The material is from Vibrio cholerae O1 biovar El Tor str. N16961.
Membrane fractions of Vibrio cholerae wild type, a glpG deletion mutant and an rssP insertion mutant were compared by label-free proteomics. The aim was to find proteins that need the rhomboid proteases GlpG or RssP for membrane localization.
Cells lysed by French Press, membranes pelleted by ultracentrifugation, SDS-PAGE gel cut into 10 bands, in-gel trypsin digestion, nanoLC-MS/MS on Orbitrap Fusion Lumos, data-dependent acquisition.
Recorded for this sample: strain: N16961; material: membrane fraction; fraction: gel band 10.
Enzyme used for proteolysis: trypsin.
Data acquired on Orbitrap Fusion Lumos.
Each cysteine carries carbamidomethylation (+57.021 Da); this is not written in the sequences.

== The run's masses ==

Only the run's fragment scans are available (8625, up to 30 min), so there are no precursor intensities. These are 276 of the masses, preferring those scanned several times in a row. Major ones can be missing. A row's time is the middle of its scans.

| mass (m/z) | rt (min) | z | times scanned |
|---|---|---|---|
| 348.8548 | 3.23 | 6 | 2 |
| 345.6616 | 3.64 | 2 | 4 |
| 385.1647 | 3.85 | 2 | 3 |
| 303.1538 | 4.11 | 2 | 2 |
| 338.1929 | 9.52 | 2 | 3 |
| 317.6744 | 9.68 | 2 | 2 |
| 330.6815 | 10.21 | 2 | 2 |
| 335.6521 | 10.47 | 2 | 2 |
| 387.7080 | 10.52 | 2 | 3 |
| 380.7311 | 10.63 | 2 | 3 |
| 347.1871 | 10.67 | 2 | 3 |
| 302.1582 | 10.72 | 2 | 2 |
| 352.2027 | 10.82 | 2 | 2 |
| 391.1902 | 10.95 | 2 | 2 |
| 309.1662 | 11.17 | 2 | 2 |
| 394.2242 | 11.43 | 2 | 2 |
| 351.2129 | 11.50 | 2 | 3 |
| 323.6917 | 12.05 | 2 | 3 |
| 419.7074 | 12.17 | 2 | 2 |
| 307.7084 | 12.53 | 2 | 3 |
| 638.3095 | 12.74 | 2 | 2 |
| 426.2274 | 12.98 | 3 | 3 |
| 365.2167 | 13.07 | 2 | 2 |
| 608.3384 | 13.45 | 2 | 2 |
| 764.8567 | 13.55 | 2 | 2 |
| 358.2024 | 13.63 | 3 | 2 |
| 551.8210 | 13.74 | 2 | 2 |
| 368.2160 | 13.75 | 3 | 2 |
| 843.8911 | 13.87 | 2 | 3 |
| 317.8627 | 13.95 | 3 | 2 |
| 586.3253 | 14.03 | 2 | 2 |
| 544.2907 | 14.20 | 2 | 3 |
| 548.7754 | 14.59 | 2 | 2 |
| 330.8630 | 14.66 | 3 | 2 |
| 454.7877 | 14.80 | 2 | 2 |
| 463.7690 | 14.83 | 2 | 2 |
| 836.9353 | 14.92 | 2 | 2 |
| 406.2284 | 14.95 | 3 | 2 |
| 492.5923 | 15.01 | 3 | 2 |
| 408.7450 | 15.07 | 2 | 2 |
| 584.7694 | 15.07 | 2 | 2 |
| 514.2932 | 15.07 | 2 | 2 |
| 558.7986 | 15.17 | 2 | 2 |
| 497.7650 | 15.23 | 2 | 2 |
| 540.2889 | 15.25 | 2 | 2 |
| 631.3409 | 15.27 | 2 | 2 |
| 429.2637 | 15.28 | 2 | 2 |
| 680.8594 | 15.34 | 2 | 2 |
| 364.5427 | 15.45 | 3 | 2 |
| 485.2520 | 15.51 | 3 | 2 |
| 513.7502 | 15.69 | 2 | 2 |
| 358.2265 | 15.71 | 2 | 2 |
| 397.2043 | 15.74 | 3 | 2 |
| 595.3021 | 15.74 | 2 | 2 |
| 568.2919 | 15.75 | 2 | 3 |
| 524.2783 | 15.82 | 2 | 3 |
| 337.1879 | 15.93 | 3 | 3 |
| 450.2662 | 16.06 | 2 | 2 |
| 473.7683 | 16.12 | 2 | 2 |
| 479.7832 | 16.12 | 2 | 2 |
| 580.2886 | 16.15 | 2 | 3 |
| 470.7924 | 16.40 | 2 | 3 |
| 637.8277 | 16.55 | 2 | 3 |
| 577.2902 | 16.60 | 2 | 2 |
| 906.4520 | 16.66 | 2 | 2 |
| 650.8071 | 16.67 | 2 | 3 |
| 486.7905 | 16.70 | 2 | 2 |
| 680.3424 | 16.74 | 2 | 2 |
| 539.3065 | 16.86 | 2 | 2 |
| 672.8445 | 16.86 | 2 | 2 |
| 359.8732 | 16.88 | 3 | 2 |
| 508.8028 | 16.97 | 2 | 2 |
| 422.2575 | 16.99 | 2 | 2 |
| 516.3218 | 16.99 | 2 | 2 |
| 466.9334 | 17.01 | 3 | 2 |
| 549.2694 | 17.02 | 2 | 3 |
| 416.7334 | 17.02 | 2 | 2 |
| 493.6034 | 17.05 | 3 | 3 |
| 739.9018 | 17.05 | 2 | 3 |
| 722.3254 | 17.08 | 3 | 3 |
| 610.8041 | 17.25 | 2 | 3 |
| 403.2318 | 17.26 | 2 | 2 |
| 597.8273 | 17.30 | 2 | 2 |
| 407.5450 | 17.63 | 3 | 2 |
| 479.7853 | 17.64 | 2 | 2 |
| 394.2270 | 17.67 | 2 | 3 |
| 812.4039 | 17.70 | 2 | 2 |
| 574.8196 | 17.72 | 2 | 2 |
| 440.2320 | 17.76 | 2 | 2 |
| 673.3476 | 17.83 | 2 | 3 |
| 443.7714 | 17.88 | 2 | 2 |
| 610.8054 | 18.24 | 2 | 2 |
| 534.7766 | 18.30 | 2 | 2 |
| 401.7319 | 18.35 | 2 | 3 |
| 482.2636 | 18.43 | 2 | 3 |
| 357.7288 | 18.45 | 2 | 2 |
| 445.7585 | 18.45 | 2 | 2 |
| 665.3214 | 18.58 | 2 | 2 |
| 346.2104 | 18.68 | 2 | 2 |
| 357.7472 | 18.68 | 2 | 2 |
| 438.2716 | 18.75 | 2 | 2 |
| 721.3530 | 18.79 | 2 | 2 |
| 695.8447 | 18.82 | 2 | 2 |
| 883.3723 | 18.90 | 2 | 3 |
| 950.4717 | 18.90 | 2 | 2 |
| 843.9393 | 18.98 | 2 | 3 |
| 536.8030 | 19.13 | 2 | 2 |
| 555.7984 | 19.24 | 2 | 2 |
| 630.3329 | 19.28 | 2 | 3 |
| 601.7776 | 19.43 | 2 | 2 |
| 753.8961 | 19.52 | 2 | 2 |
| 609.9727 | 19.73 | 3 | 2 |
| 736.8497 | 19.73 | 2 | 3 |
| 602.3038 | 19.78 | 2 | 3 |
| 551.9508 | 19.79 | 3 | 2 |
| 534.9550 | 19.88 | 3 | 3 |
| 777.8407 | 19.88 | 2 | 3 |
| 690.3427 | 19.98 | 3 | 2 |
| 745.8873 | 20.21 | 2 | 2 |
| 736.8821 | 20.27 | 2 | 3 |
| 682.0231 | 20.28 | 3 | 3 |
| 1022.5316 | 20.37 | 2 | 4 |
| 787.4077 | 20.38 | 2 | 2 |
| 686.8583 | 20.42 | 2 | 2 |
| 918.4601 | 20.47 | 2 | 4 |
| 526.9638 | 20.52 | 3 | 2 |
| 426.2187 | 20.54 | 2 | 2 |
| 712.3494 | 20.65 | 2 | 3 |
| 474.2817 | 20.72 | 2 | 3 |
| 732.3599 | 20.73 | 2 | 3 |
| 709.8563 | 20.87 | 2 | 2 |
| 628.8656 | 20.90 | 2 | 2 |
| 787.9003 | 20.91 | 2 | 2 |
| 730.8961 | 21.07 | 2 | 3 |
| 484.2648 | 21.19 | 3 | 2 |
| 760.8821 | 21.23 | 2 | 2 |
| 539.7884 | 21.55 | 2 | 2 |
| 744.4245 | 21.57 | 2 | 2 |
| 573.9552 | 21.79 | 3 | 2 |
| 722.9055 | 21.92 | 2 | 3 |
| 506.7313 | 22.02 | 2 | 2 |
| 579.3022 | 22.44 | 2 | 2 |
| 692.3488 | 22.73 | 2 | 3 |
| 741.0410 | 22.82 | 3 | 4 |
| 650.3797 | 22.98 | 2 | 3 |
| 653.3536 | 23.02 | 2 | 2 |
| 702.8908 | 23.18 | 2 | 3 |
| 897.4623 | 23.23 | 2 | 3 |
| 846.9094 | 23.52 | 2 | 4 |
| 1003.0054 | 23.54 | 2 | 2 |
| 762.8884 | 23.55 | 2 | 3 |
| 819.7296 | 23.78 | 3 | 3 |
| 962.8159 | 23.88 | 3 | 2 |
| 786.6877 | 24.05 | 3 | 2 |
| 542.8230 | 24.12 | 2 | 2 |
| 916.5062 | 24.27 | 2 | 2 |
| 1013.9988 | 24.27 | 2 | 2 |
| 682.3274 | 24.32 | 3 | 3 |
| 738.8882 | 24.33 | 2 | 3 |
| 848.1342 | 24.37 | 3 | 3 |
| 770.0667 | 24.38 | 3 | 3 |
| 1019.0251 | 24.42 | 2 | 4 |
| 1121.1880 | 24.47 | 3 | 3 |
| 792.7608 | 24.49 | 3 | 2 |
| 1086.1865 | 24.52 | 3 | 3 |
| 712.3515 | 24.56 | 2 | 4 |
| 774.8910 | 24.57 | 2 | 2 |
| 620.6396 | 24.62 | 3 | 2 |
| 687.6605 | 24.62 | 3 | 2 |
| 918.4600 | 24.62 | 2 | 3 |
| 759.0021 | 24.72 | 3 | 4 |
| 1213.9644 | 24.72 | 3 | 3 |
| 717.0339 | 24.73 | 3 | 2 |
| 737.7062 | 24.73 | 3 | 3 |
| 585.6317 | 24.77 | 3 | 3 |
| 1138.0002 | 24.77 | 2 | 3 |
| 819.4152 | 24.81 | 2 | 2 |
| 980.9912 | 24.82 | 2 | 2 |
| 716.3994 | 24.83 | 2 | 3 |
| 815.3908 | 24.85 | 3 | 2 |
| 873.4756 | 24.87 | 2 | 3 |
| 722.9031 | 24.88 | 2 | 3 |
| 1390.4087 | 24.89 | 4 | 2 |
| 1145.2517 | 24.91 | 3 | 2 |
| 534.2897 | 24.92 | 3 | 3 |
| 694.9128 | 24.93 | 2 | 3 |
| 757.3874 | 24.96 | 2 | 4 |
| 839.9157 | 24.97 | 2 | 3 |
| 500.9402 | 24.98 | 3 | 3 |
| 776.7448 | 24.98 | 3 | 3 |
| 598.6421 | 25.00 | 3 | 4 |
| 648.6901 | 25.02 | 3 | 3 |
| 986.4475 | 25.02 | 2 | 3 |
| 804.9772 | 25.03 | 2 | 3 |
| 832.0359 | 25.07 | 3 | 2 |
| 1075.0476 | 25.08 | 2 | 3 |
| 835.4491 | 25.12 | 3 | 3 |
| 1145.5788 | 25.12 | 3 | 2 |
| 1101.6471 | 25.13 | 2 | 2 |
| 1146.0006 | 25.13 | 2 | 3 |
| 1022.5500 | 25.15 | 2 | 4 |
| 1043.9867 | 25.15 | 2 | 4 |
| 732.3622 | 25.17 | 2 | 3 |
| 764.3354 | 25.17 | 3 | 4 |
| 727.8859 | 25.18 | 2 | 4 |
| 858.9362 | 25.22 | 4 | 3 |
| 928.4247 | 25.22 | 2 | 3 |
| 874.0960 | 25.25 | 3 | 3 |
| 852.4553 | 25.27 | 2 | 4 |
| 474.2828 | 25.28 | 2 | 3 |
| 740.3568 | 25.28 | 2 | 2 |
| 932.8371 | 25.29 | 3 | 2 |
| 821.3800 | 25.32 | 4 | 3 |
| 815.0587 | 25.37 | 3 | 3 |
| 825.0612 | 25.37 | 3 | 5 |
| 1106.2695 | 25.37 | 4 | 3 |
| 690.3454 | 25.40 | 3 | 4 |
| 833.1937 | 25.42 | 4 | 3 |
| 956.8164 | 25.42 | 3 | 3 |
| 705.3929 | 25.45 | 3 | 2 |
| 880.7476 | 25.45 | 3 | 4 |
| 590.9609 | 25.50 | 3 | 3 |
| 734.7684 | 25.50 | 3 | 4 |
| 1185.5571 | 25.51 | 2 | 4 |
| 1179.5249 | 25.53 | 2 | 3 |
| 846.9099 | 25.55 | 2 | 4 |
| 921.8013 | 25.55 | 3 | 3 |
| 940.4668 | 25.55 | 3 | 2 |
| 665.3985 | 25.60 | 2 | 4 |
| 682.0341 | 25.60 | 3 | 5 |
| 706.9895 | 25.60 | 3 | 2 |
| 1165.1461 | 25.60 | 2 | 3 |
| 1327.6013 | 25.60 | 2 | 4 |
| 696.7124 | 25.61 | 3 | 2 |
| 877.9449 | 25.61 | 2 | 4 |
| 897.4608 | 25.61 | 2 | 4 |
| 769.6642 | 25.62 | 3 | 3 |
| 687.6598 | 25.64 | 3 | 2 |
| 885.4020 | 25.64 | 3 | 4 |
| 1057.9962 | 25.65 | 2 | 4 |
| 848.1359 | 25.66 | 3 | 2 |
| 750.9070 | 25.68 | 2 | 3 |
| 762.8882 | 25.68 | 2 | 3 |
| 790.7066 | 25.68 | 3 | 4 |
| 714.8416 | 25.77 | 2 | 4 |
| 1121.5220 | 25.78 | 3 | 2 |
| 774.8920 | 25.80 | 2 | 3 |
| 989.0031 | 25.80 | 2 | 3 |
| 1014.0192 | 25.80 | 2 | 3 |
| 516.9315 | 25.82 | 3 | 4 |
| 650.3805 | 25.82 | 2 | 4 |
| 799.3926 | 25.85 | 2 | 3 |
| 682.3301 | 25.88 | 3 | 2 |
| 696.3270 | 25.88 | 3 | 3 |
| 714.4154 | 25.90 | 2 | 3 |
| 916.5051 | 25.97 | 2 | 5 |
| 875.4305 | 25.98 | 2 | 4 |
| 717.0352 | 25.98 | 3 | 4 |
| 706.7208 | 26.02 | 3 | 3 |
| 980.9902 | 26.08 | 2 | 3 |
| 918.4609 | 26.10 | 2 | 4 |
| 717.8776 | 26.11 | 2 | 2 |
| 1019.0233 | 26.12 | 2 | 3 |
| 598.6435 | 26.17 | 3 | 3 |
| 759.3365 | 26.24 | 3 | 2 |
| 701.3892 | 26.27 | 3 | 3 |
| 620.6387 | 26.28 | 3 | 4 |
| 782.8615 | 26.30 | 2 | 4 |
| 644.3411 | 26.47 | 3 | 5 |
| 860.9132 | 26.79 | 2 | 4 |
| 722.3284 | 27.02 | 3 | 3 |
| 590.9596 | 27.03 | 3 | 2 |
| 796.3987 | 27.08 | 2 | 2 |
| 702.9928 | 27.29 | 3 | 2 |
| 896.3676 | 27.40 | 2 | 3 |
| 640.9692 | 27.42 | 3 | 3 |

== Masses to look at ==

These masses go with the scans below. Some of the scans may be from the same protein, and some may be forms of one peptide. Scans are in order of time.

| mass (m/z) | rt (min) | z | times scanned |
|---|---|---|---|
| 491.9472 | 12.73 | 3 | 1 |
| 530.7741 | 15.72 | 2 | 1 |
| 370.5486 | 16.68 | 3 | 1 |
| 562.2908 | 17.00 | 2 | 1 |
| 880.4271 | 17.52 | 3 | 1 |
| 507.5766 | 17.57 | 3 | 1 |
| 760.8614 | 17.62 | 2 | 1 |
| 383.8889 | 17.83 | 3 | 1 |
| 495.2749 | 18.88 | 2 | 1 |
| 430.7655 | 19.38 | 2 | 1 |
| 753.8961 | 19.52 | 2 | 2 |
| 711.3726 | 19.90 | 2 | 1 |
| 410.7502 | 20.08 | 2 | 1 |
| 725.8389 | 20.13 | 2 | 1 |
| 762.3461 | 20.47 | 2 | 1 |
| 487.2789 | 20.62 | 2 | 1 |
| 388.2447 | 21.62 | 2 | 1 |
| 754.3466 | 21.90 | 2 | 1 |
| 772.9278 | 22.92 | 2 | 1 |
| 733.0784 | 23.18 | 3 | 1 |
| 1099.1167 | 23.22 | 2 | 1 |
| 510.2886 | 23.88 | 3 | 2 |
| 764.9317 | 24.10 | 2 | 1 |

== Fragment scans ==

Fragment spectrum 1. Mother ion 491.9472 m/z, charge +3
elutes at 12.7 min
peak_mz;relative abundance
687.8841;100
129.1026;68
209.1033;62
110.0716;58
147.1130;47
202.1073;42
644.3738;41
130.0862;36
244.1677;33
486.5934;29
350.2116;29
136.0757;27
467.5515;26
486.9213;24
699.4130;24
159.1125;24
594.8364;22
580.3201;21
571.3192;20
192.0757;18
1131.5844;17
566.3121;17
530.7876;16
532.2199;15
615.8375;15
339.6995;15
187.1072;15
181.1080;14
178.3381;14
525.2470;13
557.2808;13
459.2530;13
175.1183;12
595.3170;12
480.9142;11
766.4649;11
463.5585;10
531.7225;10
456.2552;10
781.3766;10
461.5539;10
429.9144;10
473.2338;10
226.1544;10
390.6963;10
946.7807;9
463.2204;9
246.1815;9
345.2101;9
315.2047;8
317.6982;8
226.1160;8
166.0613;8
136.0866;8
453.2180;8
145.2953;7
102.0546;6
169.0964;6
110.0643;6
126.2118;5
Fragment ions: [(687.8841, "y13++"), (129.1026, "y1-H2O"), (110.0716, "immonium H"), (147.1130, "y1"), (644.3738, "y12++"), (130.0862, "y1-NH3"), (244.1677, "y2"), (159.1125, "a2"), (594.8364, "y11++"), (580.3201, "b11++"), (571.3192, "y6"), (615.8375, "b12++"), (187.1072, "b2"), (766.4649, "b7"), (429.9144, "y12+++"), (226.1544, "y2-H2O"), (315.2047, "y3"), (169.0964, "b2-H2O")]
ID: VSVNRPIHGAQAPK
How sure: 99%

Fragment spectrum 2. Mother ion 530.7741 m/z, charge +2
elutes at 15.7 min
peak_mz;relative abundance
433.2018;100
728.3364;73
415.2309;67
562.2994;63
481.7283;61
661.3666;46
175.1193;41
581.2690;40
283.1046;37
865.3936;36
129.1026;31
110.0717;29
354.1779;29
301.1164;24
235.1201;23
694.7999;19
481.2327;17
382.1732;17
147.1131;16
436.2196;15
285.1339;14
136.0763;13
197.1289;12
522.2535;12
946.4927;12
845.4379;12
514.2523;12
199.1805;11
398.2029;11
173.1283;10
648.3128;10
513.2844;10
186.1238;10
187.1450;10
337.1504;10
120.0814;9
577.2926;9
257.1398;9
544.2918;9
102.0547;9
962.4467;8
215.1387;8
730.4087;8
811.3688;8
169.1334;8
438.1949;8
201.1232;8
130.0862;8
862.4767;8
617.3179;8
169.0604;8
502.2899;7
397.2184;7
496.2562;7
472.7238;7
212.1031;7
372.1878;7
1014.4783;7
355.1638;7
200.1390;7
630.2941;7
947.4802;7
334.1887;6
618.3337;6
Fragment ions: [(415.2309, "y4"), (562.2994, "y5"), (661.3666, "y6"), (283.1046, "b3-H2O"), (129.1026, "y1-H2O"), (301.1164, "b3"), (382.1732, "b4-H2O"), (147.1131, "y1"), (398.2029, "y4-NH3"), (186.1238, "y2-H2O"), (120.0814, "immonium F"), (102.0547, "a1"), (130.0862, "y1-NH3"), (169.0604, "b2-H2O"), (397.2184, "y4-H2O")]
ID: EGNVVFPNGK
How sure: 99%

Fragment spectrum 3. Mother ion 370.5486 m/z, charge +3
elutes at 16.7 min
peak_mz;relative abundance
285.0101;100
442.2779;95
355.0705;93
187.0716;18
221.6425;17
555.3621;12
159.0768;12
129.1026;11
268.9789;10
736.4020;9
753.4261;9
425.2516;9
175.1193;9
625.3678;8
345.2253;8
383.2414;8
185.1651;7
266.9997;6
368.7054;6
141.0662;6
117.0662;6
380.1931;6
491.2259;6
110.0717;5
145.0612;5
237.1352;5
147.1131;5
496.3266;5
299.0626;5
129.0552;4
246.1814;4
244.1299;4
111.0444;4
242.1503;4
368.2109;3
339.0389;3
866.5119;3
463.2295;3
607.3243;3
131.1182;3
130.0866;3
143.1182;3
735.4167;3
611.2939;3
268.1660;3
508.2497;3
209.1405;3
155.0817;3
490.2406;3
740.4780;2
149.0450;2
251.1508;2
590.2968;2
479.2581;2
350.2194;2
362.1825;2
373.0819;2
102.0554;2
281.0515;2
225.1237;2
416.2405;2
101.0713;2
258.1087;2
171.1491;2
Fragment ions: [(129.1026, "y1-H2O"), (736.4020, "y6-NH3"), (753.4261, "y6"), (625.3678, "y5"), (383.2414, "y3"), (368.7054, "y6-NH3++"), (117.0662, "a2"), (110.0717, "immonium H"), (145.0612, "b2"), (147.1131, "y1"), (496.3266, "y4"), (246.1814, "y2"), (244.1299, "b3"), (368.2109, "y6-H2O++"), (866.5119, "y7"), (130.0866, "y1-NH3"), (735.4167, "y6-H2O"), (102.0554, "immonium E"), (101.0713, "immonium Q")]
ID: SGVIQELHVK
How sure: 99%

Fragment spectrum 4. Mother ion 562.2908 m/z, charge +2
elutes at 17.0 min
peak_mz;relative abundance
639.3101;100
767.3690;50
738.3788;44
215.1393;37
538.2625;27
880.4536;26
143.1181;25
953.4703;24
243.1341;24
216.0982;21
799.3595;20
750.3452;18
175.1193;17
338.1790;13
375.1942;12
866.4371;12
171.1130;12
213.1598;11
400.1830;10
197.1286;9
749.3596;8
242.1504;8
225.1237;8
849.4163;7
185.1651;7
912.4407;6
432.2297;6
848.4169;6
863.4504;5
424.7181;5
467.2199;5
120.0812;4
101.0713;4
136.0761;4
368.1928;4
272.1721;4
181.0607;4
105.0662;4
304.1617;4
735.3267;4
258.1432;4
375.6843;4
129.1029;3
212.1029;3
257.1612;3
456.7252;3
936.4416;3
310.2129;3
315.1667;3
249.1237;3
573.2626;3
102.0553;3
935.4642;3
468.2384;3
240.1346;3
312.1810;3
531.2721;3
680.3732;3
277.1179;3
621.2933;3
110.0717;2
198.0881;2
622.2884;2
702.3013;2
Fragment ions: [(639.3101, "y5"), (738.3788, "y6"), (538.2625, "y4"), (143.1181, "a2"), (953.4703, "y8"), (216.0982, "internal-SQ"), (175.1193, "y1"), (338.1790, "y2"), (866.4371, "y7"), (171.1130, "b2"), (849.4163, "y7-NH3"), (424.7181, "y7-H2O++"), (101.0713, "immonium Q"), (136.0761, "immonium Y"), (368.1928, "b4-H2O"), (258.1432, "b3"), (936.4416, "y8-NH3"), (315.1667, "internal-SQV"), (102.0553, "immonium E"), (935.4642, "y8-H2O"), (240.1346, "b3-H2O"), (621.2933, "y5-H2O"), (198.0881, "internal-SQ-H2O"), (622.2884, "y5-NH3")]
ID: GLSQVTAEYR
How sure: 99%

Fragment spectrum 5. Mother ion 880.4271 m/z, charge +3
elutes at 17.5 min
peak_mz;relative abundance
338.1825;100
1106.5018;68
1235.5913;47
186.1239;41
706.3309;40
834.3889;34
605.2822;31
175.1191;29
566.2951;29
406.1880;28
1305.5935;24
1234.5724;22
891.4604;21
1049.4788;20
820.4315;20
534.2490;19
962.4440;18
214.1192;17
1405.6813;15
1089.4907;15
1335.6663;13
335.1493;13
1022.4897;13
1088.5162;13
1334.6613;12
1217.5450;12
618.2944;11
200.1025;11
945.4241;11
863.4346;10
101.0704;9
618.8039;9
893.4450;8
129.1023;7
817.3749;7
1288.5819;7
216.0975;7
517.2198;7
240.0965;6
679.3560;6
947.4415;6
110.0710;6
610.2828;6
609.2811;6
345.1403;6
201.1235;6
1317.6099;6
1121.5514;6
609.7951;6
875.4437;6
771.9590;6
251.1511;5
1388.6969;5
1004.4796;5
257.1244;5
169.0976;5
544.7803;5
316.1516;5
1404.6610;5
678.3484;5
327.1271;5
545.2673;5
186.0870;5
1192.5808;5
Fragment ions: [(1106.5018, "y10"), (1235.5913, "b11"), (186.1239, "a2"), (706.3309, "y6"), (834.3889, "y7"), (605.2822, "y5"), (175.1191, "y1"), (406.1880, "y3"), (1305.5935, "y12"), (1234.5724, "y11"), (891.4604, "b8"), (1049.4788, "y9"), (820.4315, "b7"), (534.2490, "y4"), (962.4440, "y8"), (214.1192, "b2"), (1089.4907, "y10-NH3"), (1335.6663, "b12 isotope"), (335.1493, "y2"), (1334.6613, "b12"), (1217.5450, "y11-NH3"), (618.2944, "b11++"), (200.1025, "internal-AQ"), (945.4241, "y8-NH3"), (101.0704, "immonium Q"), (817.3749, "y7-NH3"), (1288.5819, "y12-NH3"), (216.0975, "internal-SQ"), (517.2198, "y4-NH3"), (110.0710, "immonium H"), (345.1403, "internal-SQE"), (609.7951, "b11-NH3++"), (251.1511, "internal-IH"), (1388.6969, "b13-NH3"), (257.1244, "internal-QQ"), (544.7803, "b10-H2O++"), (1404.6610, "y13"), (327.1271, "internal-SQE-H2O"), (545.2673, "b10-NH3++"), (186.0870, "internal-QG")]
ID: NVENIHLASQEVAQGSQQTAQACR
How sure: 99%

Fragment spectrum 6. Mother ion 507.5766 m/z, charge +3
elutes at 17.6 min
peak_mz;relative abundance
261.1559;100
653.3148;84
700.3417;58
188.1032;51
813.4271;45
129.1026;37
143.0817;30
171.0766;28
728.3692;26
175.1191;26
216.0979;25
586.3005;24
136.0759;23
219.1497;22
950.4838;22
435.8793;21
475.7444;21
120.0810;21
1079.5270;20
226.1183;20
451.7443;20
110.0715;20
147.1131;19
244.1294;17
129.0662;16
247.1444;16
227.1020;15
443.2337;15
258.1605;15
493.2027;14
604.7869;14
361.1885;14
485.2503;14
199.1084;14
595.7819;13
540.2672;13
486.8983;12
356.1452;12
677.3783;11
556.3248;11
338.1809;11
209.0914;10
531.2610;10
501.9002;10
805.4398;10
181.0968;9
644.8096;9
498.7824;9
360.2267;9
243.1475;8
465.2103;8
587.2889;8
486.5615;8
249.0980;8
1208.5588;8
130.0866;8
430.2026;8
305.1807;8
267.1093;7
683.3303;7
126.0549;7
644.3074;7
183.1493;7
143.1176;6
Fragment ions: [(653.3148, "y10++"), (700.3417, "y5"), (188.1032, "a2"), (813.4271, "y6"), (175.1191, "y1"), (216.0979, "b2"), (586.3005, "y4"), (136.0759, "immonium Y"), (950.4838, "y7"), (435.8793, "y10+++"), (475.7444, "y7++"), (120.0810, "immonium F"), (1079.5270, "y8"), (110.0715, "immonium H"), (227.1020, "internal-PE"), (493.2027, "internal-PEEH"), (604.7869, "y9++"), (485.2503, "y3"), (199.1084, "internal-TP"), (595.7819, "y9-H2O++"), (540.2672, "y8++"), (356.1452, "internal-PEE"), (338.1809, "y2"), (209.0914, "internal-PE-H2O"), (531.2610, "y8-H2O++"), (501.9002, "parent-NH3+++"), (181.0968, "internal-TP-H2O"), (644.8096, "y10-H2O++ isotope"), (249.0980, "internal-EH-H2O"), (1208.5588, "y9"), (267.1093, "internal-EH"), (644.3074, "y10-H2O++")]
ID: NTPEEHLNTFYR
How sure: 99%

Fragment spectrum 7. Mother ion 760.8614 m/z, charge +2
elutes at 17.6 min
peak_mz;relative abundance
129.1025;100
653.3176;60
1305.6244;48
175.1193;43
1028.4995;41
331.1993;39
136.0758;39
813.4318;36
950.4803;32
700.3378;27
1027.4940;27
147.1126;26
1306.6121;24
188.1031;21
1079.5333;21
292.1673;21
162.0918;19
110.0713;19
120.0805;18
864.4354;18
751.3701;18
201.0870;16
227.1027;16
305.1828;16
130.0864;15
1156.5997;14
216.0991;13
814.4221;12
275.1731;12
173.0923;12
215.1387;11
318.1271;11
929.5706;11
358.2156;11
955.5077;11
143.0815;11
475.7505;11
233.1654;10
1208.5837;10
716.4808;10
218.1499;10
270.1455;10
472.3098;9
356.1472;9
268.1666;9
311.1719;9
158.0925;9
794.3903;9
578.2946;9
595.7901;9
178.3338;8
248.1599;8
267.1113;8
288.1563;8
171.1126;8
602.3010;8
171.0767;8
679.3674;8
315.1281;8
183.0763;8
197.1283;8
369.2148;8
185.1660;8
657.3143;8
Same neutral mass as scan 6, in a different charge state and at about the same time. Shared peaks include scan 6's y1, y5, y6, y7, y7++, y8, y9 and y10++.
Fragment ions: [(653.3176, "y10++"), (1305.6244, "y10"), (175.1193, "y1"), (136.0758, "immonium Y"), (813.4318, "y6"), (950.4803, "y7"), (700.3378, "y5"), (188.1031, "a2"), (1079.5333, "y8"), (110.0713, "immonium H"), (120.0805, "immonium F"), (216.0991, "b2"), (475.7505, "y7++"), (1208.5837, "y9"), (356.1472, "internal-PEE"), (158.0925, "y1-NH3"), (595.7901, "y9-H2O++")]
ID: NTPEEHLNTFYR
How sure: 99%

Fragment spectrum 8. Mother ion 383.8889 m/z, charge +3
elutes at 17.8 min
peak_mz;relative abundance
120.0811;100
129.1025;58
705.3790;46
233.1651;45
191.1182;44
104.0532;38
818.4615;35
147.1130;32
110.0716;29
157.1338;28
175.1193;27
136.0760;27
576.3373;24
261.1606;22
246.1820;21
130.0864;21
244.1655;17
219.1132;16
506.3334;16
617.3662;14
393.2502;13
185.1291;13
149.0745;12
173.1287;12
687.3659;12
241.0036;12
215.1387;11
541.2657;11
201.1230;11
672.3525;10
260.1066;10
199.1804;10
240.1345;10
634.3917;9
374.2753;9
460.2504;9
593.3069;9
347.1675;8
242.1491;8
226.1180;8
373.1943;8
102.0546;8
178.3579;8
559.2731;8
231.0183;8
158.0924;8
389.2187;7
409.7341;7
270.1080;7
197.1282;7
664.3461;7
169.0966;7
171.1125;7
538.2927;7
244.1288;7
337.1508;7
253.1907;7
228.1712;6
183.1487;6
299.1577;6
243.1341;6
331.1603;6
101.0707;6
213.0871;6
Fragment ions: [(120.0811, "immonium F"), (129.1025, "y1-H2O"), (705.3790, "y6"), (818.4615, "y7"), (147.1130, "y1"), (157.1338, "a2"), (576.3373, "y5"), (246.1820, "y2"), (130.0864, "y1-NH3"), (185.1291, "b2"), (687.3659, "y6-H2O"), (374.2753, "y3"), (102.0546, "immonium E"), (409.7341, "y7++"), (228.1712, "y2-H2O"), (331.1603, "internal-SDK")]
ID: LAFLESDKVK
How sure: 99%

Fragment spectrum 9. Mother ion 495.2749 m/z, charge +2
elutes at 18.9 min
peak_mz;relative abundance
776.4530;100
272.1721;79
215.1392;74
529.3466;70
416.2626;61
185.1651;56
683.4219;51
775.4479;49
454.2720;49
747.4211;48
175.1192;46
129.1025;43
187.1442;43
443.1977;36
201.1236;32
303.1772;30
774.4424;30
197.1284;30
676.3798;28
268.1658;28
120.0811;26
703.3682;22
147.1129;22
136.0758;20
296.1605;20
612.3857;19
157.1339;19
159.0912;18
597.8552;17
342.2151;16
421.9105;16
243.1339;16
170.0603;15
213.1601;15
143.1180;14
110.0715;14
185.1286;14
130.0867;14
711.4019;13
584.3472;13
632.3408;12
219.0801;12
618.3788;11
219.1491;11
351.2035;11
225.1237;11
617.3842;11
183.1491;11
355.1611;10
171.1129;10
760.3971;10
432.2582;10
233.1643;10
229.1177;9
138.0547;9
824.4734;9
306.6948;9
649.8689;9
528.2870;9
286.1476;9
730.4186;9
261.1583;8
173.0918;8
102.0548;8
Fragment ions: [(215.1392, "a2"), (529.3466, "y4"), (416.2626, "y3"), (683.4219, "y6-CH4SO"), (747.4211, "y6"), (175.1192, "y1"), (443.1977, "b4-H2O"), (303.1772, "y2"), (676.3798, "y5"), (296.1605, "b3-H2O"), (612.3857, "y5-CH4SO"), (243.1339, "b2"), (225.1237, "b2-H2O"), (286.1476, "y2-NH3"), (102.0548, "a1")]
ID: ELAM[Oxidation]ILQR
How sure: 99%

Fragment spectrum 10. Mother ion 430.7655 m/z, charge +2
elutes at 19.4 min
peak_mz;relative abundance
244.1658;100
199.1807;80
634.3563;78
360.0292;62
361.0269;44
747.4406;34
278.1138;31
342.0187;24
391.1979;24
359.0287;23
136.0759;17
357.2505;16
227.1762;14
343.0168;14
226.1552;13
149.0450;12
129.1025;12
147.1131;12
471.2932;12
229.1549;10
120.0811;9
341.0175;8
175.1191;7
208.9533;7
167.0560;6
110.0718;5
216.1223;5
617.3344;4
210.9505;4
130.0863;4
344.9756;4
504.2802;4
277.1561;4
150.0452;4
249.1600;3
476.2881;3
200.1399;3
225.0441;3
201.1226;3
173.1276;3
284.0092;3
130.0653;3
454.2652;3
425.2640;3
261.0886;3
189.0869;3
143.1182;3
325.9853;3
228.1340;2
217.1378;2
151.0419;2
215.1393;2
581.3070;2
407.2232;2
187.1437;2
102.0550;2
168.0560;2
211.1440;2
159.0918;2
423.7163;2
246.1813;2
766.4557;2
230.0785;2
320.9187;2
Fragment ions: [(244.1658, "y2"), (199.1807, "a2"), (634.3563, "y5"), (747.4406, "y6"), (278.1138, "internal-YN"), (391.1979, "internal-LYN"), (136.0759, "immonium Y"), (357.2505, "y3"), (227.1762, "b2"), (226.1552, "y2-H2O"), (129.1025, "y1-H2O"), (147.1131, "y1"), (471.2932, "y4"), (617.3344, "y5-NH3"), (130.0863, "y1-NH3"), (504.2802, "b4"), (277.1561, "internal-LY"), (249.1600, "internal-LY-CO"), (476.2881, "a4"), (200.1399, "internal-NL-CO"), (454.2652, "y4-NH3"), (228.1340, "internal-NL"), (211.1440, "internal-LP")]
ID: LLYNLPK
How sure: 99%

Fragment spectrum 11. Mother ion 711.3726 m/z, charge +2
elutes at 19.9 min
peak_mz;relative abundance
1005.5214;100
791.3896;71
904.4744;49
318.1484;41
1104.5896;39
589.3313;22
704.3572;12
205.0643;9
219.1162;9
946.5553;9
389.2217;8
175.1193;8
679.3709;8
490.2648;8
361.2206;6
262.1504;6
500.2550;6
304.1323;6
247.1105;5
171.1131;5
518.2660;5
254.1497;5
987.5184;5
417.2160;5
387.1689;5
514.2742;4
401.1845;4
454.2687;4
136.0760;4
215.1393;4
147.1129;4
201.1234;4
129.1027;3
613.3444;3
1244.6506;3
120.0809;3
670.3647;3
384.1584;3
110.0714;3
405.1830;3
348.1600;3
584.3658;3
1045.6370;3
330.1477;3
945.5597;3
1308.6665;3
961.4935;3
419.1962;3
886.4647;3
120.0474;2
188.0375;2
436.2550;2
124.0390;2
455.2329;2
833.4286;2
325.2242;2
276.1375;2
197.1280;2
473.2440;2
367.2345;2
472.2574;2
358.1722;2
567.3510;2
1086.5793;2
Fragment ions: [(1005.5214, "y9"), (791.3896, "y7"), (904.4744, "y8"), (318.1484, "b3"), (1104.5896, "y10"), (589.3313, "y5"), (704.3572, "y6"), (205.0643, "internal-GM[Oxidation]"), (219.1162, "internal-M[Oxidation]V-CO"), (389.2217, "a4"), (175.1193, "y1"), (679.3709, "parent-CH4SO++"), (490.2648, "y4"), (361.2206, "y3"), (262.1504, "y2"), (500.2550, "b5-H2O"), (304.1323, "internal-GM[Oxidation]V"), (247.1105, "internal-M[Oxidation]V"), (171.1131, "b2"), (518.2660, "b5"), (254.1497, "b3-CH4SO"), (987.5184, "y9-H2O"), (417.2160, "b4"), (454.2687, "b5-CH4SO"), (215.1393, "internal-TI"), (201.1234, "internal-VT"), (613.3444, "b6-H2O"), (1244.6506, "y12-CH4SO"), (405.1830, "internal-GM[Oxidation]VT"), (348.1600, "internal-M[Oxidation]VT"), (330.1477, "internal-M[Oxidation]VT-H2O"), (886.4647, "y8-H2O"), (197.1280, "internal-TI-H2O"), (567.3510, "b6-CH4SO"), (1086.5793, "y10-H2O")]
ID: LGM[Oxidation]VTISDVEVSR
How sure: 90%

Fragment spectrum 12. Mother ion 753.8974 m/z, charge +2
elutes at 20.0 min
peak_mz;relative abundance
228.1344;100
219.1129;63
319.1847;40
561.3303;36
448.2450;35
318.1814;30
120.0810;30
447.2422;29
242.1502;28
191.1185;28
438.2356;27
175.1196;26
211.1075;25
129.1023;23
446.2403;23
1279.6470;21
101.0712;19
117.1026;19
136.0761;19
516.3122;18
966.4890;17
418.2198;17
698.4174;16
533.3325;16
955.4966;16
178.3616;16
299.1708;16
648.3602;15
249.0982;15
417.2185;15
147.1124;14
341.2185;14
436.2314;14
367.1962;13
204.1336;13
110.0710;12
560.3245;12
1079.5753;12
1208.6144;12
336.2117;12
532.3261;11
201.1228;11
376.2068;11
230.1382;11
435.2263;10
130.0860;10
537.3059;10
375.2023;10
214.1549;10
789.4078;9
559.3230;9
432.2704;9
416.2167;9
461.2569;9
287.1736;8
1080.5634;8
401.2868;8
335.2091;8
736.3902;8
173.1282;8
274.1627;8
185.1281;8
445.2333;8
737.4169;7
Fragment ions: [(228.1344, "b2"), (438.2356, "y4"), (211.1075, "b2-NH3"), (129.1023, "y1-H2O"), (1279.6470, "y12"), (101.0712, "immonium Q"), (136.0761, "immonium Y"), (966.4890, "y9"), (299.1708, "b3"), (147.1124, "y1"), (367.1962, "y3"), (204.1336, "y2"), (1079.5753, "y10"), (1208.6144, "y11"), (130.0860, "y1-NH3"), (537.3059, "y5"), (737.4169, "y7")]
ID: VQAEINDSLVAYGK
How sure: 99%

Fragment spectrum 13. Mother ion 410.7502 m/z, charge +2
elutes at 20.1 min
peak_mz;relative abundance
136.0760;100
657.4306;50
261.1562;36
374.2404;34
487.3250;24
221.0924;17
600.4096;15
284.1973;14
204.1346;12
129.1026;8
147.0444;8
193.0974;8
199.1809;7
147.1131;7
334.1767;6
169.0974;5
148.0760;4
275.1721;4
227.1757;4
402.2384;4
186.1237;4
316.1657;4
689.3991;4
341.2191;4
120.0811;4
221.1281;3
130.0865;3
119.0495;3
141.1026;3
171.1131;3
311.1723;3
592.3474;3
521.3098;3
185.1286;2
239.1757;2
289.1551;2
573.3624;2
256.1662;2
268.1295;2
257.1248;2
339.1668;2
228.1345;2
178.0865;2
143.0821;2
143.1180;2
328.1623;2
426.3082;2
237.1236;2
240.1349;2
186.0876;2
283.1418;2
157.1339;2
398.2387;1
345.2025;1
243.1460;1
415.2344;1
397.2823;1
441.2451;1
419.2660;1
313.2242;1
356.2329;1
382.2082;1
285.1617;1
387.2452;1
Fragment ions: [(136.0760, "immonium Y"), (657.4306, "y7"), (261.1562, "y3"), (374.2404, "y4"), (487.3250, "y5"), (221.0924, "b2"), (600.4096, "y6"), (284.1973, "internal-GLL"), (204.1346, "y2"), (129.1026, "y1-H2O"), (193.0974, "a2"), (199.1809, "internal-LL-CO"), (147.1131, "y1"), (334.1767, "b3"), (227.1757, "internal-LL"), (402.2384, "parent-NH3++"), (186.1237, "y2-H2O"), (316.1657, "b3-H2O"), (341.2191, "internal-LLGG"), (130.0865, "y1-NH3"), (171.1131, "internal-GL"), (228.1345, "internal-LGG"), (143.1180, "internal-GL-CO"), (243.1460, "y3-H2O"), (397.2823, "internal-GLLL"), (356.2329, "y4-H2O")]
ID: YGLLLGGK
How sure: 99%
Probable co-eluting peptide: IAAANVPAFVAGK, charge 3, m/z 410.24; its peaks: b2 185.1286, b3 256.1662, y3 275.1721, b5 441.2451, y5 521.3098, y6 592.3474, y7 689.3991

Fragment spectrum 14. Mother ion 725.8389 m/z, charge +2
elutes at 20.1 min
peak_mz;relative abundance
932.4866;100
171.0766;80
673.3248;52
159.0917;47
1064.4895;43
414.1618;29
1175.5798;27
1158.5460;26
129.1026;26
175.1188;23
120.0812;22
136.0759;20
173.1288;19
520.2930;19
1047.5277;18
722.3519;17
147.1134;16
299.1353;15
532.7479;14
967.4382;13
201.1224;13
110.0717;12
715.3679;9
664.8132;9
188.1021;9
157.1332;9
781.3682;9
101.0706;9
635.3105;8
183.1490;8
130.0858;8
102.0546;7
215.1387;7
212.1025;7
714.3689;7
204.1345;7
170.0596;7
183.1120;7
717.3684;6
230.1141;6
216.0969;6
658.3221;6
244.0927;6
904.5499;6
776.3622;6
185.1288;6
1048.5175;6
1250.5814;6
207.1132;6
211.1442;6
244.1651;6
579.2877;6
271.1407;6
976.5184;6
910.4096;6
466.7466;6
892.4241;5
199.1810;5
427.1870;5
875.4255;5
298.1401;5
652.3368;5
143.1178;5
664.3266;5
Fragment ions: [(159.0917, "immonium W"), (1064.4895, "y9"), (129.1026, "y1-H2O"), (120.0812, "immonium F"), (173.1288, "a2"), (147.1134, "y1"), (532.7479, "y9++"), (967.4382, "y8"), (201.1224, "b2"), (781.3682, "y6"), (101.0706, "immonium Q"), (635.3105, "y5-NH3"), (130.0858, "y1-NH3"), (102.0546, "immonium E"), (183.1120, "b2-H2O"), (1250.5814, "y10"), (910.4096, "y7"), (652.3368, "y5")]
ID: TVWPGEEEQTFK
How sure: 90%

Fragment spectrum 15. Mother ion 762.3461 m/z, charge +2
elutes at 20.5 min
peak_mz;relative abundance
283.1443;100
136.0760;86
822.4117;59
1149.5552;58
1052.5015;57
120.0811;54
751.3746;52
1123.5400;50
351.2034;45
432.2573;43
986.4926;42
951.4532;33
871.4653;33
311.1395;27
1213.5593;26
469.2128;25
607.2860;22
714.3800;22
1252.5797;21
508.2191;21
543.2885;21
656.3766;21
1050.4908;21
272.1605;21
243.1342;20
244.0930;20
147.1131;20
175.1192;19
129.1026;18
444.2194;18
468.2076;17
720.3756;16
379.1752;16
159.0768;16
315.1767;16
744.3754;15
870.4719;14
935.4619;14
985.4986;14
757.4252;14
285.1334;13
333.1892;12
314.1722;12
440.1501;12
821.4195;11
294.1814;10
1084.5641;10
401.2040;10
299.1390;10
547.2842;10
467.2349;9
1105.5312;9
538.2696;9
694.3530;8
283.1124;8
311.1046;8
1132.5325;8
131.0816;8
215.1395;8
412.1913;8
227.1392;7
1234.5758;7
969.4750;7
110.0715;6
Fragment ions: [(283.1443, "a2"), (136.0760, "immonium Y"), (1149.5552, "y10-CH4SO"), (120.0811, "immonium F"), (986.4926, "y9-CH4SO"), (871.4653, "y8-CH4SO"), (311.1395, "b2"), (1213.5593, "y10"), (607.2860, "y5"), (508.2191, "y4"), (543.2885, "y5-CH4SO"), (656.3766, "y6-CH4SO"), (1050.4908, "y9"), (175.1192, "y1"), (444.2194, "y4-CH4SO"), (720.3756, "y6"), (379.1752, "y3"), (315.1767, "y3-CH4SO"), (935.4619, "y8"), (757.4252, "y7-CH4SO"), (821.4195, "y7")]
ID: FYYDNTLVEGM[Oxidation]R
How sure: 99%
Probable co-eluting peptide: SALEATEAGFDVGTR, charge 2, m/z 762.37; its peaks: b2 159.0768, b3 272.1605, y3 333.1892, b4 401.2040, y4 432.2573, y5 547.2842, y6 694.3530, y7 751.3746, y8 822.4117, y9 951.4532, y10 1052.5015, y11 1123.5400, y12 1252.5797

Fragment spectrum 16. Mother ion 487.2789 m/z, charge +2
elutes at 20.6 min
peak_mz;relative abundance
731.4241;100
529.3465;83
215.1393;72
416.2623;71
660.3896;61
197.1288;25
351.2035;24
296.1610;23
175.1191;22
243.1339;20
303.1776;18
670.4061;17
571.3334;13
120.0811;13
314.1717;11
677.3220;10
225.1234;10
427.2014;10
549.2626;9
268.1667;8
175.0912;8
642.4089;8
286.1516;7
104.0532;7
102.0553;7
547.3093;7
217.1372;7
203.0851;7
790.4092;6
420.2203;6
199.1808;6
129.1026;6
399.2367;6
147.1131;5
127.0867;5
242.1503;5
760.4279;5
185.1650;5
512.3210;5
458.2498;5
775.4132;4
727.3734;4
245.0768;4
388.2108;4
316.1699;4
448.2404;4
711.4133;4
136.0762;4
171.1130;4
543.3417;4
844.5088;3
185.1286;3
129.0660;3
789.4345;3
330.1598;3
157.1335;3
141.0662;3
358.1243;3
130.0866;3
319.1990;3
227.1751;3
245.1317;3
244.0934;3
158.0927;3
Relative to scan 9, the neutral mass is about 15.99 Da lighter. Shared peaks include scan 9's b2, y1, y2, y3 and y4. Shifted by that mass: that scan's y5 to 660.3896, y6 to 731.4241.
Fragment ions: [(731.4241, "y6"), (529.3465, "y4"), (215.1393, "a2"), (416.2623, "y3"), (660.3896, "y5"), (296.1610, "b3-H2O"), (175.1191, "y1"), (243.1339, "b2"), (303.1776, "y2"), (314.1717, "b3"), (225.1234, "b2-H2O"), (427.2014, "b4-H2O"), (175.0912, "internal-AM-CO"), (286.1516, "y2-NH3"), (104.0532, "immonium M"), (102.0553, "a1"), (217.1372, "internal-MI-CO"), (203.0851, "internal-AM"), (399.2367, "y3-NH3"), (242.1503, "internal-LQ"), (512.3210, "y4-NH3"), (316.1699, "internal-LAM"), (844.5088, "y7"), (185.1286, "internal-LA"), (157.1335, "internal-LA-CO"), (245.1317, "internal-MI"), (158.0927, "y1-NH3")]
ID: ELAMILQR
How sure: 99%
Probable co-eluting peptide: LIDASTAEIVETAK, charge 3, m/z 487.60; its peaks: y1 147.1131, b2 227.1751, y3 319.1990, y4 448.2404, y5 547.3093, y7 789.4345

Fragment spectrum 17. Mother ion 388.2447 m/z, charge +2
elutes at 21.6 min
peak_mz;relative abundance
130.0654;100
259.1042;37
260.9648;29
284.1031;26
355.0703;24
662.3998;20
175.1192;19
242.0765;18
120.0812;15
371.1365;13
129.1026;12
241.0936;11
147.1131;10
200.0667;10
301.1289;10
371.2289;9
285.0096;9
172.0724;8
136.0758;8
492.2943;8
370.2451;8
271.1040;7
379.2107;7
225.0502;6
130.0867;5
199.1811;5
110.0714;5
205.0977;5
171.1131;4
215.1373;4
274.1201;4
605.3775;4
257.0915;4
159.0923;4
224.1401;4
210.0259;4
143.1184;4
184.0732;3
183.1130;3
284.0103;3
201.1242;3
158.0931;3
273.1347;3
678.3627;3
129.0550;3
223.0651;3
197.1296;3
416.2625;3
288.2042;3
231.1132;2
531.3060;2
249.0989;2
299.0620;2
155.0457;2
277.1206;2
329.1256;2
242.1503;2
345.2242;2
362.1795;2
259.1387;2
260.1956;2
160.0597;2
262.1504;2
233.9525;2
Fragment ions: [(662.3998, "y6"), (175.1192, "y1"), (120.0812, "immonium F"), (492.2943, "y4"), (379.2107, "y3"), (171.1131, "b2"), (605.3775, "y5"), (143.1184, "a2"), (158.0931, "y1-NH3"), (362.1795, "y3-NH3")]
ID: LGLLGFR
How sure: 70%
Alternative assignments: IGLIGFR (25%)
The sequence fits with Ile and with Leu.

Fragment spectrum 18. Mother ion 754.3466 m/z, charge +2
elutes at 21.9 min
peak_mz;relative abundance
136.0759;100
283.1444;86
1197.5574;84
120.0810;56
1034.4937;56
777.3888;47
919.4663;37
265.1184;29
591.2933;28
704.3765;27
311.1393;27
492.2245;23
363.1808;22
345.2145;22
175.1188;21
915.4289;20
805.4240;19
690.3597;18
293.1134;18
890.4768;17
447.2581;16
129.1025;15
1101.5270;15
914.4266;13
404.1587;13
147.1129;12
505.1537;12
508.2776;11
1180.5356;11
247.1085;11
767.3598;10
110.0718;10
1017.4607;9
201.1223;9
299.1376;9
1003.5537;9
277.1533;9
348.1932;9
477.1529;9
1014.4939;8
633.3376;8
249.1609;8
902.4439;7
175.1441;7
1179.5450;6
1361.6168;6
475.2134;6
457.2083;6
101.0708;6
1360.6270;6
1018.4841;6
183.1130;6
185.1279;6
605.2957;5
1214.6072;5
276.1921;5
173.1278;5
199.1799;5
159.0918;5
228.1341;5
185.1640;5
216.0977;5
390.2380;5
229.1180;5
Compared with scan 15, the neutral mass is about 16.00 Da lighter. The peaks in common include that scan's b2 and y1. Shifted by that mass: that scan's y3 to 363.1808, y4 to 492.2245, y5 to 591.2933, y6 to 704.3765, y7 to 805.4240.
Fragment ions: [(136.0759, "immonium Y"), (283.1444, "a2"), (1197.5574, "y10"), (120.0810, "immonium F"), (1034.4937, "y9"), (919.4663, "y8"), (591.2933, "y5"), (704.3765, "y6"), (311.1393, "b2"), (492.2245, "y4"), (363.1808, "y3"), (175.1188, "y1"), (805.4240, "y7"), (1180.5356, "y10-NH3"), (1017.4607, "y9-NH3"), (201.1223, "internal-VE-CO"), (902.4439, "y8-NH3"), (1179.5450, "y10-H2O"), (1360.6270, "y11"), (216.0977, "internal-NT"), (229.1180, "internal-VE")]
ID: FYYDNTLVEGMR
How sure: 99%

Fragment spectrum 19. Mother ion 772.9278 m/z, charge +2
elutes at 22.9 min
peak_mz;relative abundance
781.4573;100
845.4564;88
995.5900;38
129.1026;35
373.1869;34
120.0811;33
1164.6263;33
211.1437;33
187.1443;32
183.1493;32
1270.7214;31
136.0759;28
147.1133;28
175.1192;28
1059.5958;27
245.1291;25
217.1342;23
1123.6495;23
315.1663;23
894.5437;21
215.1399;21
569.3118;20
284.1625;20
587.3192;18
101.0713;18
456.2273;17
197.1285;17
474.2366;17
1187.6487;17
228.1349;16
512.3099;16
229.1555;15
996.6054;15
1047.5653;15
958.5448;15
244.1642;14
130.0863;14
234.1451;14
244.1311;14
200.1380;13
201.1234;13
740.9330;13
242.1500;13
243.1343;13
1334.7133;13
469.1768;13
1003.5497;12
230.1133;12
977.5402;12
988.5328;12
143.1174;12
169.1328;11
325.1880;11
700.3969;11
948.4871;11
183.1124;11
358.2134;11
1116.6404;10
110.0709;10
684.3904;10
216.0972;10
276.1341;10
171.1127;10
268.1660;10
Fragment ions: [(781.4573, "y7-CH4SO"), (845.4564, "y7"), (995.5900, "y9-CH4SO"), (373.1869, "internal-PFQ"), (120.0811, "immonium F"), (211.1437, "b2"), (183.1493, "a2"), (1270.7214, "y11-CH4SO"), (175.1192, "y1"), (1059.5958, "y9"), (1123.6495, "y10-CH4SO"), (894.5437, "y8-CH4SO"), (569.3118, "b5-H2O"), (587.3192, "b5"), (101.0713, "immonium Q"), (474.2366, "internal-PFQT"), (1187.6487, "y10"), (958.5448, "y8"), (740.9330, "parent-CH4SO++"), (1334.7133, "y11"), (700.3969, "b6"), (358.2134, "b3")]
ID: IPFQTLPLIEAM[Oxidation]R
How sure: 99%

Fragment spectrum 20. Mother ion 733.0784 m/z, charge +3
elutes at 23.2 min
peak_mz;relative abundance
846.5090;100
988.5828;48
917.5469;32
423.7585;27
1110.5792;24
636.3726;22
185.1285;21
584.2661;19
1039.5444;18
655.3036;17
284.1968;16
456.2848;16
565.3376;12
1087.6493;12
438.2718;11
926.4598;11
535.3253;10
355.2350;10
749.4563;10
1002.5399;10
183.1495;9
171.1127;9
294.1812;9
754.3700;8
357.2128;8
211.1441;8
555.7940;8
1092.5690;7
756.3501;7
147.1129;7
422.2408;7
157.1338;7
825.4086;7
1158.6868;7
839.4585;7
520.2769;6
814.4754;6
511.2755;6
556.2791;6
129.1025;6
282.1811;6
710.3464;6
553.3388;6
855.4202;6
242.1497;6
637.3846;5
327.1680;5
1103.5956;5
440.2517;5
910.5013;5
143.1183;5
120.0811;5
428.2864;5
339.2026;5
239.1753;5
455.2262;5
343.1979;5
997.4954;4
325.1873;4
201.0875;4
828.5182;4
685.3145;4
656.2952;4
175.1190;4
Fragment ions: [(846.5090, "y8"), (988.5828, "y10"), (917.5469, "y9"), (423.7585, "y8++"), (1110.5792, "b12"), (636.3726, "y6"), (185.1285, "b2"), (584.2661, "internal-PTQGAE"), (1039.5444, "b11"), (284.1968, "b3"), (456.2848, "b5"), (565.3376, "y5"), (1087.6493, "y11"), (438.2718, "b5-H2O"), (535.3253, "b6-H2O"), (355.2350, "b4"), (749.4563, "y7"), (183.1495, "internal-PL-CO"), (171.1127, "internal-AV"), (294.1812, "y2"), (211.1441, "internal-PL"), (1092.5690, "b12-H2O"), (147.1129, "y1"), (157.1338, "a2"), (1158.6868, "y12"), (839.4585, "b9"), (129.1025, "y1-H2O"), (282.1811, "internal-APL"), (553.3388, "b6"), (242.1497, "internal-AVA"), (327.1680, "internal-PTQ"), (440.2517, "internal-PLAGT"), (910.5013, "b10"), (143.1183, "internal-AV-CO"), (120.0811, "immonium F"), (428.2864, "a5"), (339.2026, "internal-VAAP"), (455.2262, "internal-PTQGA"), (343.1979, "internal-AVAT"), (201.0875, "internal-AE")]
ID: LAVATPTQGAEAVAAPLAGTIFK
How sure: 99%

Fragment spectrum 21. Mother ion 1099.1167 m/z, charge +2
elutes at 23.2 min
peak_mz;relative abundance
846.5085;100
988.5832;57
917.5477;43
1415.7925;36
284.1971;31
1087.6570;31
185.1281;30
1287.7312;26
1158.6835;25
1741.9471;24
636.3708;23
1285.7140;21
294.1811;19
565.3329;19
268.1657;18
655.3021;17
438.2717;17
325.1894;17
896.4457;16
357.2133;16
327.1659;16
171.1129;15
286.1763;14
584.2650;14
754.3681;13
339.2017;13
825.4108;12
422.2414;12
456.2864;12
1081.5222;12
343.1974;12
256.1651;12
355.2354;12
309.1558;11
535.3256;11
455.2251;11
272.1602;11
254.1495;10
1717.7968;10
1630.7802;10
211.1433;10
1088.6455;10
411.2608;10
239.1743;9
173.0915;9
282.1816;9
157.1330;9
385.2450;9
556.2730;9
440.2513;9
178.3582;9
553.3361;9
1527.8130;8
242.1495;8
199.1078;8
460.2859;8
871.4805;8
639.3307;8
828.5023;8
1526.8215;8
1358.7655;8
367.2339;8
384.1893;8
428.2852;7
The same neutral mass as scan 20, in a different charge state and at about the same time. Shared peaks include that scan's y2, y5, y6, y8, y9, y10, y11 and y12.
Fragment ions: [(846.5085, "y8"), (988.5832, "y10"), (917.5477, "y9"), (1415.7925, "y15"), (284.1971, "b3"), (1087.6570, "y11"), (185.1281, "b2"), (1287.7312, "y13"), (1158.6835, "y12"), (1741.9471, "y18"), (636.3708, "y6"), (294.1811, "y2"), (565.3329, "y5"), (438.2717, "b5-H2O"), (327.1659, "internal-PTQ"), (171.1129, "internal-AV"), (584.2650, "internal-PTQGAE"), (339.2017, "internal-VAAP"), (456.2864, "b5"), (343.1974, "internal-AVAT"), (355.2354, "b4"), (309.1558, "internal-PTQ-H2O"), (535.3256, "b6-H2O"), (455.2251, "internal-PTQGA"), (272.1602, "internal-VAT"), (254.1495, "internal-VAT-H2O"), (211.1433, "internal-PL"), (173.0915, "internal-AT"), (282.1816, "internal-APL"), (157.1330, "a2"), (440.2513, "internal-PLAGT"), (553.3361, "b6"), (1527.8130, "y16-NH3 isotope"), (242.1495, "internal-AVA"), (199.1078, "internal-TP"), (871.4805, "y18++"), (828.5023, "y8-H2O"), (1526.8215, "y16-NH3"), (1358.7655, "y14"), (384.1893, "internal-PTQG"), (428.2852, "a5")]
ID: LAVATPTQGAEAVAAPLAGTIFK
How sure: 99%

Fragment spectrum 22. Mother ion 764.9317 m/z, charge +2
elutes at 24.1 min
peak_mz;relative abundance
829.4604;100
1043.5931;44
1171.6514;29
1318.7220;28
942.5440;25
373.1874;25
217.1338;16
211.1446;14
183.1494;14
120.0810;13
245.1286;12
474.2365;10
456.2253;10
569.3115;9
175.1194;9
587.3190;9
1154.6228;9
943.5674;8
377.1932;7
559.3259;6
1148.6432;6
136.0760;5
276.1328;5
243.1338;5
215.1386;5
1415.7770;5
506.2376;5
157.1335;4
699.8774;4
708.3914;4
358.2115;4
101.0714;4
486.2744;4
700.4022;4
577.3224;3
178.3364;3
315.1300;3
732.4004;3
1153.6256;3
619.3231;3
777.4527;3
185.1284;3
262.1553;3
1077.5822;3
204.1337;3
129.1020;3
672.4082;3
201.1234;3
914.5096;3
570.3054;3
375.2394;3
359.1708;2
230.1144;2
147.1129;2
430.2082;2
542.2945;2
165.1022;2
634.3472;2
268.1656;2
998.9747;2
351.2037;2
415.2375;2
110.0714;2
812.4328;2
Relative to scan 19, the neutral mass is about 15.99 Da lighter. The peaks in common include that scan's b2, b3, b5, b6 and y1. Moved by the same mass: that scan's y7 to 829.4604, y8 to 942.5440, y9 to 1043.5931, y10 to 1171.6514, y11 to 1318.7220.
Fragment ions: [(829.4604, "y7"), (1043.5931, "y9"), (1171.6514, "y10"), (1318.7220, "y11"), (942.5440, "y8"), (373.1874, "internal-PFQ"), (217.1338, "internal-PF-CO"), (211.1446, "b2"), (183.1494, "a2"), (120.0810, "immonium F"), (245.1286, "internal-PF"), (474.2365, "internal-PFQT"), (569.3115, "b5-H2O"), (175.1194, "y1"), (587.3190, "b5"), (1154.6228, "y10-NH3"), (377.1932, "y3"), (559.3259, "a5"), (276.1328, "internal-FQ"), (243.1338, "internal-IE"), (215.1386, "internal-TL"), (1415.7770, "y12"), (506.2376, "y4"), (699.8774, "y12-NH3++"), (708.3914, "y12++"), (358.2115, "b3"), (101.0714, "immonium Q"), (486.2744, "b4"), (700.4022, "b6"), (577.3224, "y10-H2O++"), (732.4004, "y6"), (619.3231, "y5"), (672.4082, "a6"), (230.1144, "internal-QT"), (415.2375, "y7++"), (812.4328, "y7-NH3")]
ID: IPFQTLPLIEAMR
How sure: 99%

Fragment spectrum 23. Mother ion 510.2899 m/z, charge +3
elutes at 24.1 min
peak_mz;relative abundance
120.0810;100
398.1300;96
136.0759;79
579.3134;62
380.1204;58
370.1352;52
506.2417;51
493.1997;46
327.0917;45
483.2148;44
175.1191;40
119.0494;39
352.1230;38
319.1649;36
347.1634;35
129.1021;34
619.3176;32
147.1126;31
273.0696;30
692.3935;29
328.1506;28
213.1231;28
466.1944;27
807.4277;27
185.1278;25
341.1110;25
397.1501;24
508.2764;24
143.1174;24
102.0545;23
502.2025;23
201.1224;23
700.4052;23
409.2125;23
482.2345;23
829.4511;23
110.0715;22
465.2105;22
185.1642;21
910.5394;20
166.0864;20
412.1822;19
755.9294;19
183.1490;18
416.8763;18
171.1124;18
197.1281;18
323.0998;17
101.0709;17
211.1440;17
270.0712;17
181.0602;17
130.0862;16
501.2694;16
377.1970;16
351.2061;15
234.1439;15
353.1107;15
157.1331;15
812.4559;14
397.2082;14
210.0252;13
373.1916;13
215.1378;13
The same neutral mass as scan 22, at another charge and at about the same time. The peaks in common include scan 22's b2, b6, y1, y3, y4, y5 and y7.
Fragment ions: [(120.0810, "immonium F"), (506.2417, "y4"), (175.1191, "y1"), (619.3176, "y5"), (102.0545, "immonium E"), (700.4052, "b6"), (829.4511, "y7"), (910.5394, "b8"), (183.1490, "a2"), (101.0709, "immonium Q"), (211.1440, "b2"), (377.1970, "y3")]
ID: IPFQTLPLIEAMR
How sure: 99%

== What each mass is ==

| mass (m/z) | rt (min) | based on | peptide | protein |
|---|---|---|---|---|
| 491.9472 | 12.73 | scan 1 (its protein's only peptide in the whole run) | VSVNRPIHGAQAPK | Uncharacterized protein (Q9KSR0) (rests on one peptide) |
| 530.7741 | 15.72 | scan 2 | EGNVVFPNGK | Uncharacterized protein (Q9KSU8) |
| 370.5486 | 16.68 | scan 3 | SGVIQELHVK | Oxaloacetate decarboxylase, alpha subunit (Q9KUH1) |
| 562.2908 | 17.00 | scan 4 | GLSQVTAEYR | blc |
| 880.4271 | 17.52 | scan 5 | NVENIHLASQEVAQGSQQTAQACR | Methyl-accepting chemotaxis protein (Q9KSE4) |
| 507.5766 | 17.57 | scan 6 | NTPEEHLNTFYR | metAS |
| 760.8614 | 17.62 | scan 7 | NTPEEHLNTFYR | metAS |
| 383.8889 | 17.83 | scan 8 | LAFLESDKVK | frsA |
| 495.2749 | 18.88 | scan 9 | ELAM[Oxidation]ILQR | rbfA |
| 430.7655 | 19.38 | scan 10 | LLYNLPK | metAS |
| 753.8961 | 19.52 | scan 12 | VQAEINDSLVAYGK | Methyl-accepting chemotaxis protein (Q9KSE4) |
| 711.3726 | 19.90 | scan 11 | LGM[Oxidation]VTISDVEVSR | rbfA |
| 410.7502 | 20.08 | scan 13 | YGLLLGGK | Geranyltranstransferase (Q9KTL2) |
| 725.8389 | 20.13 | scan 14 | TVWPGEEEQTFK | Methyl-accepting chemotaxis protein (Q9KSE4) |
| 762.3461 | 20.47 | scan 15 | FYYDNTLVEGM[Oxidation]R | rbfA |
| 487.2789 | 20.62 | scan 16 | ELAMILQR | rbfA |
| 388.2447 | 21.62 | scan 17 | LGLLGFR (I or L uncertain) | frsA |
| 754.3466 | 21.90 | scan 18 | FYYDNTLVEGMR | rbfA |
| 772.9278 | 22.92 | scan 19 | IPFQTLPLIEAM[Oxidation]R | Geranyltranstransferase (Q9KTL2) |
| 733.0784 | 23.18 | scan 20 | LAVATPTQGAEAVAAPLAGTIFK | Oxaloacetate decarboxylase, alpha subunit (Q9KUH1) |
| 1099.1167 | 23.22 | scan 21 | LAVATPTQGAEAVAAPLAGTIFK | Oxaloacetate decarboxylase, alpha subunit (Q9KUH1) |
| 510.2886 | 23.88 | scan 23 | IPFQTLPLIEAMR | Geranyltranstransferase (Q9KTL2) |
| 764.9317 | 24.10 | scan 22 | IPFQTLPLIEAMR | Geranyltranstransferase (Q9KTL2) |

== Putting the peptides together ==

- Scans 3, 20 and 21: 2 peptides of Oxaloacetate decarboxylase, alpha subunit (VC_0550, Q9KUH1). These scans cover residues 519-541 and 573-582 of its 597 residues.
- Scans 5, 12 and 14: 3 peptides of Methyl-accepting chemotaxis protein (VC_1313, Q9KSE4). These scans cover residues 91-116 and 501-524 of its 543 residues.
- Scans 6, 7 and 10: 2 peptides of Homoserine O-succinyltransferase (metAS, Q9KRM5). These scans cover residues 79-90 and 151-157 of its 313 residues.
- Scans 8 and 17: 2 peptides of Esterase FrsA (frsA, Q9KPT6). These scans cover residues 266-272 and 281-290 of its 415 residues.
- Scans 9, 11, 15, 16 and 18: 3 peptides of Ribosome-binding factor A (rbfA, Q9KU79). These scans cover residues 18-25, 32-44 and 95-106 of its 132 residues.
- Scans 13, 19, 22 and 23: 2 peptides of Geranyltranstransferase (VC_0890, Q9KTL2). These scans cover residues 23-43 of its 294 residues.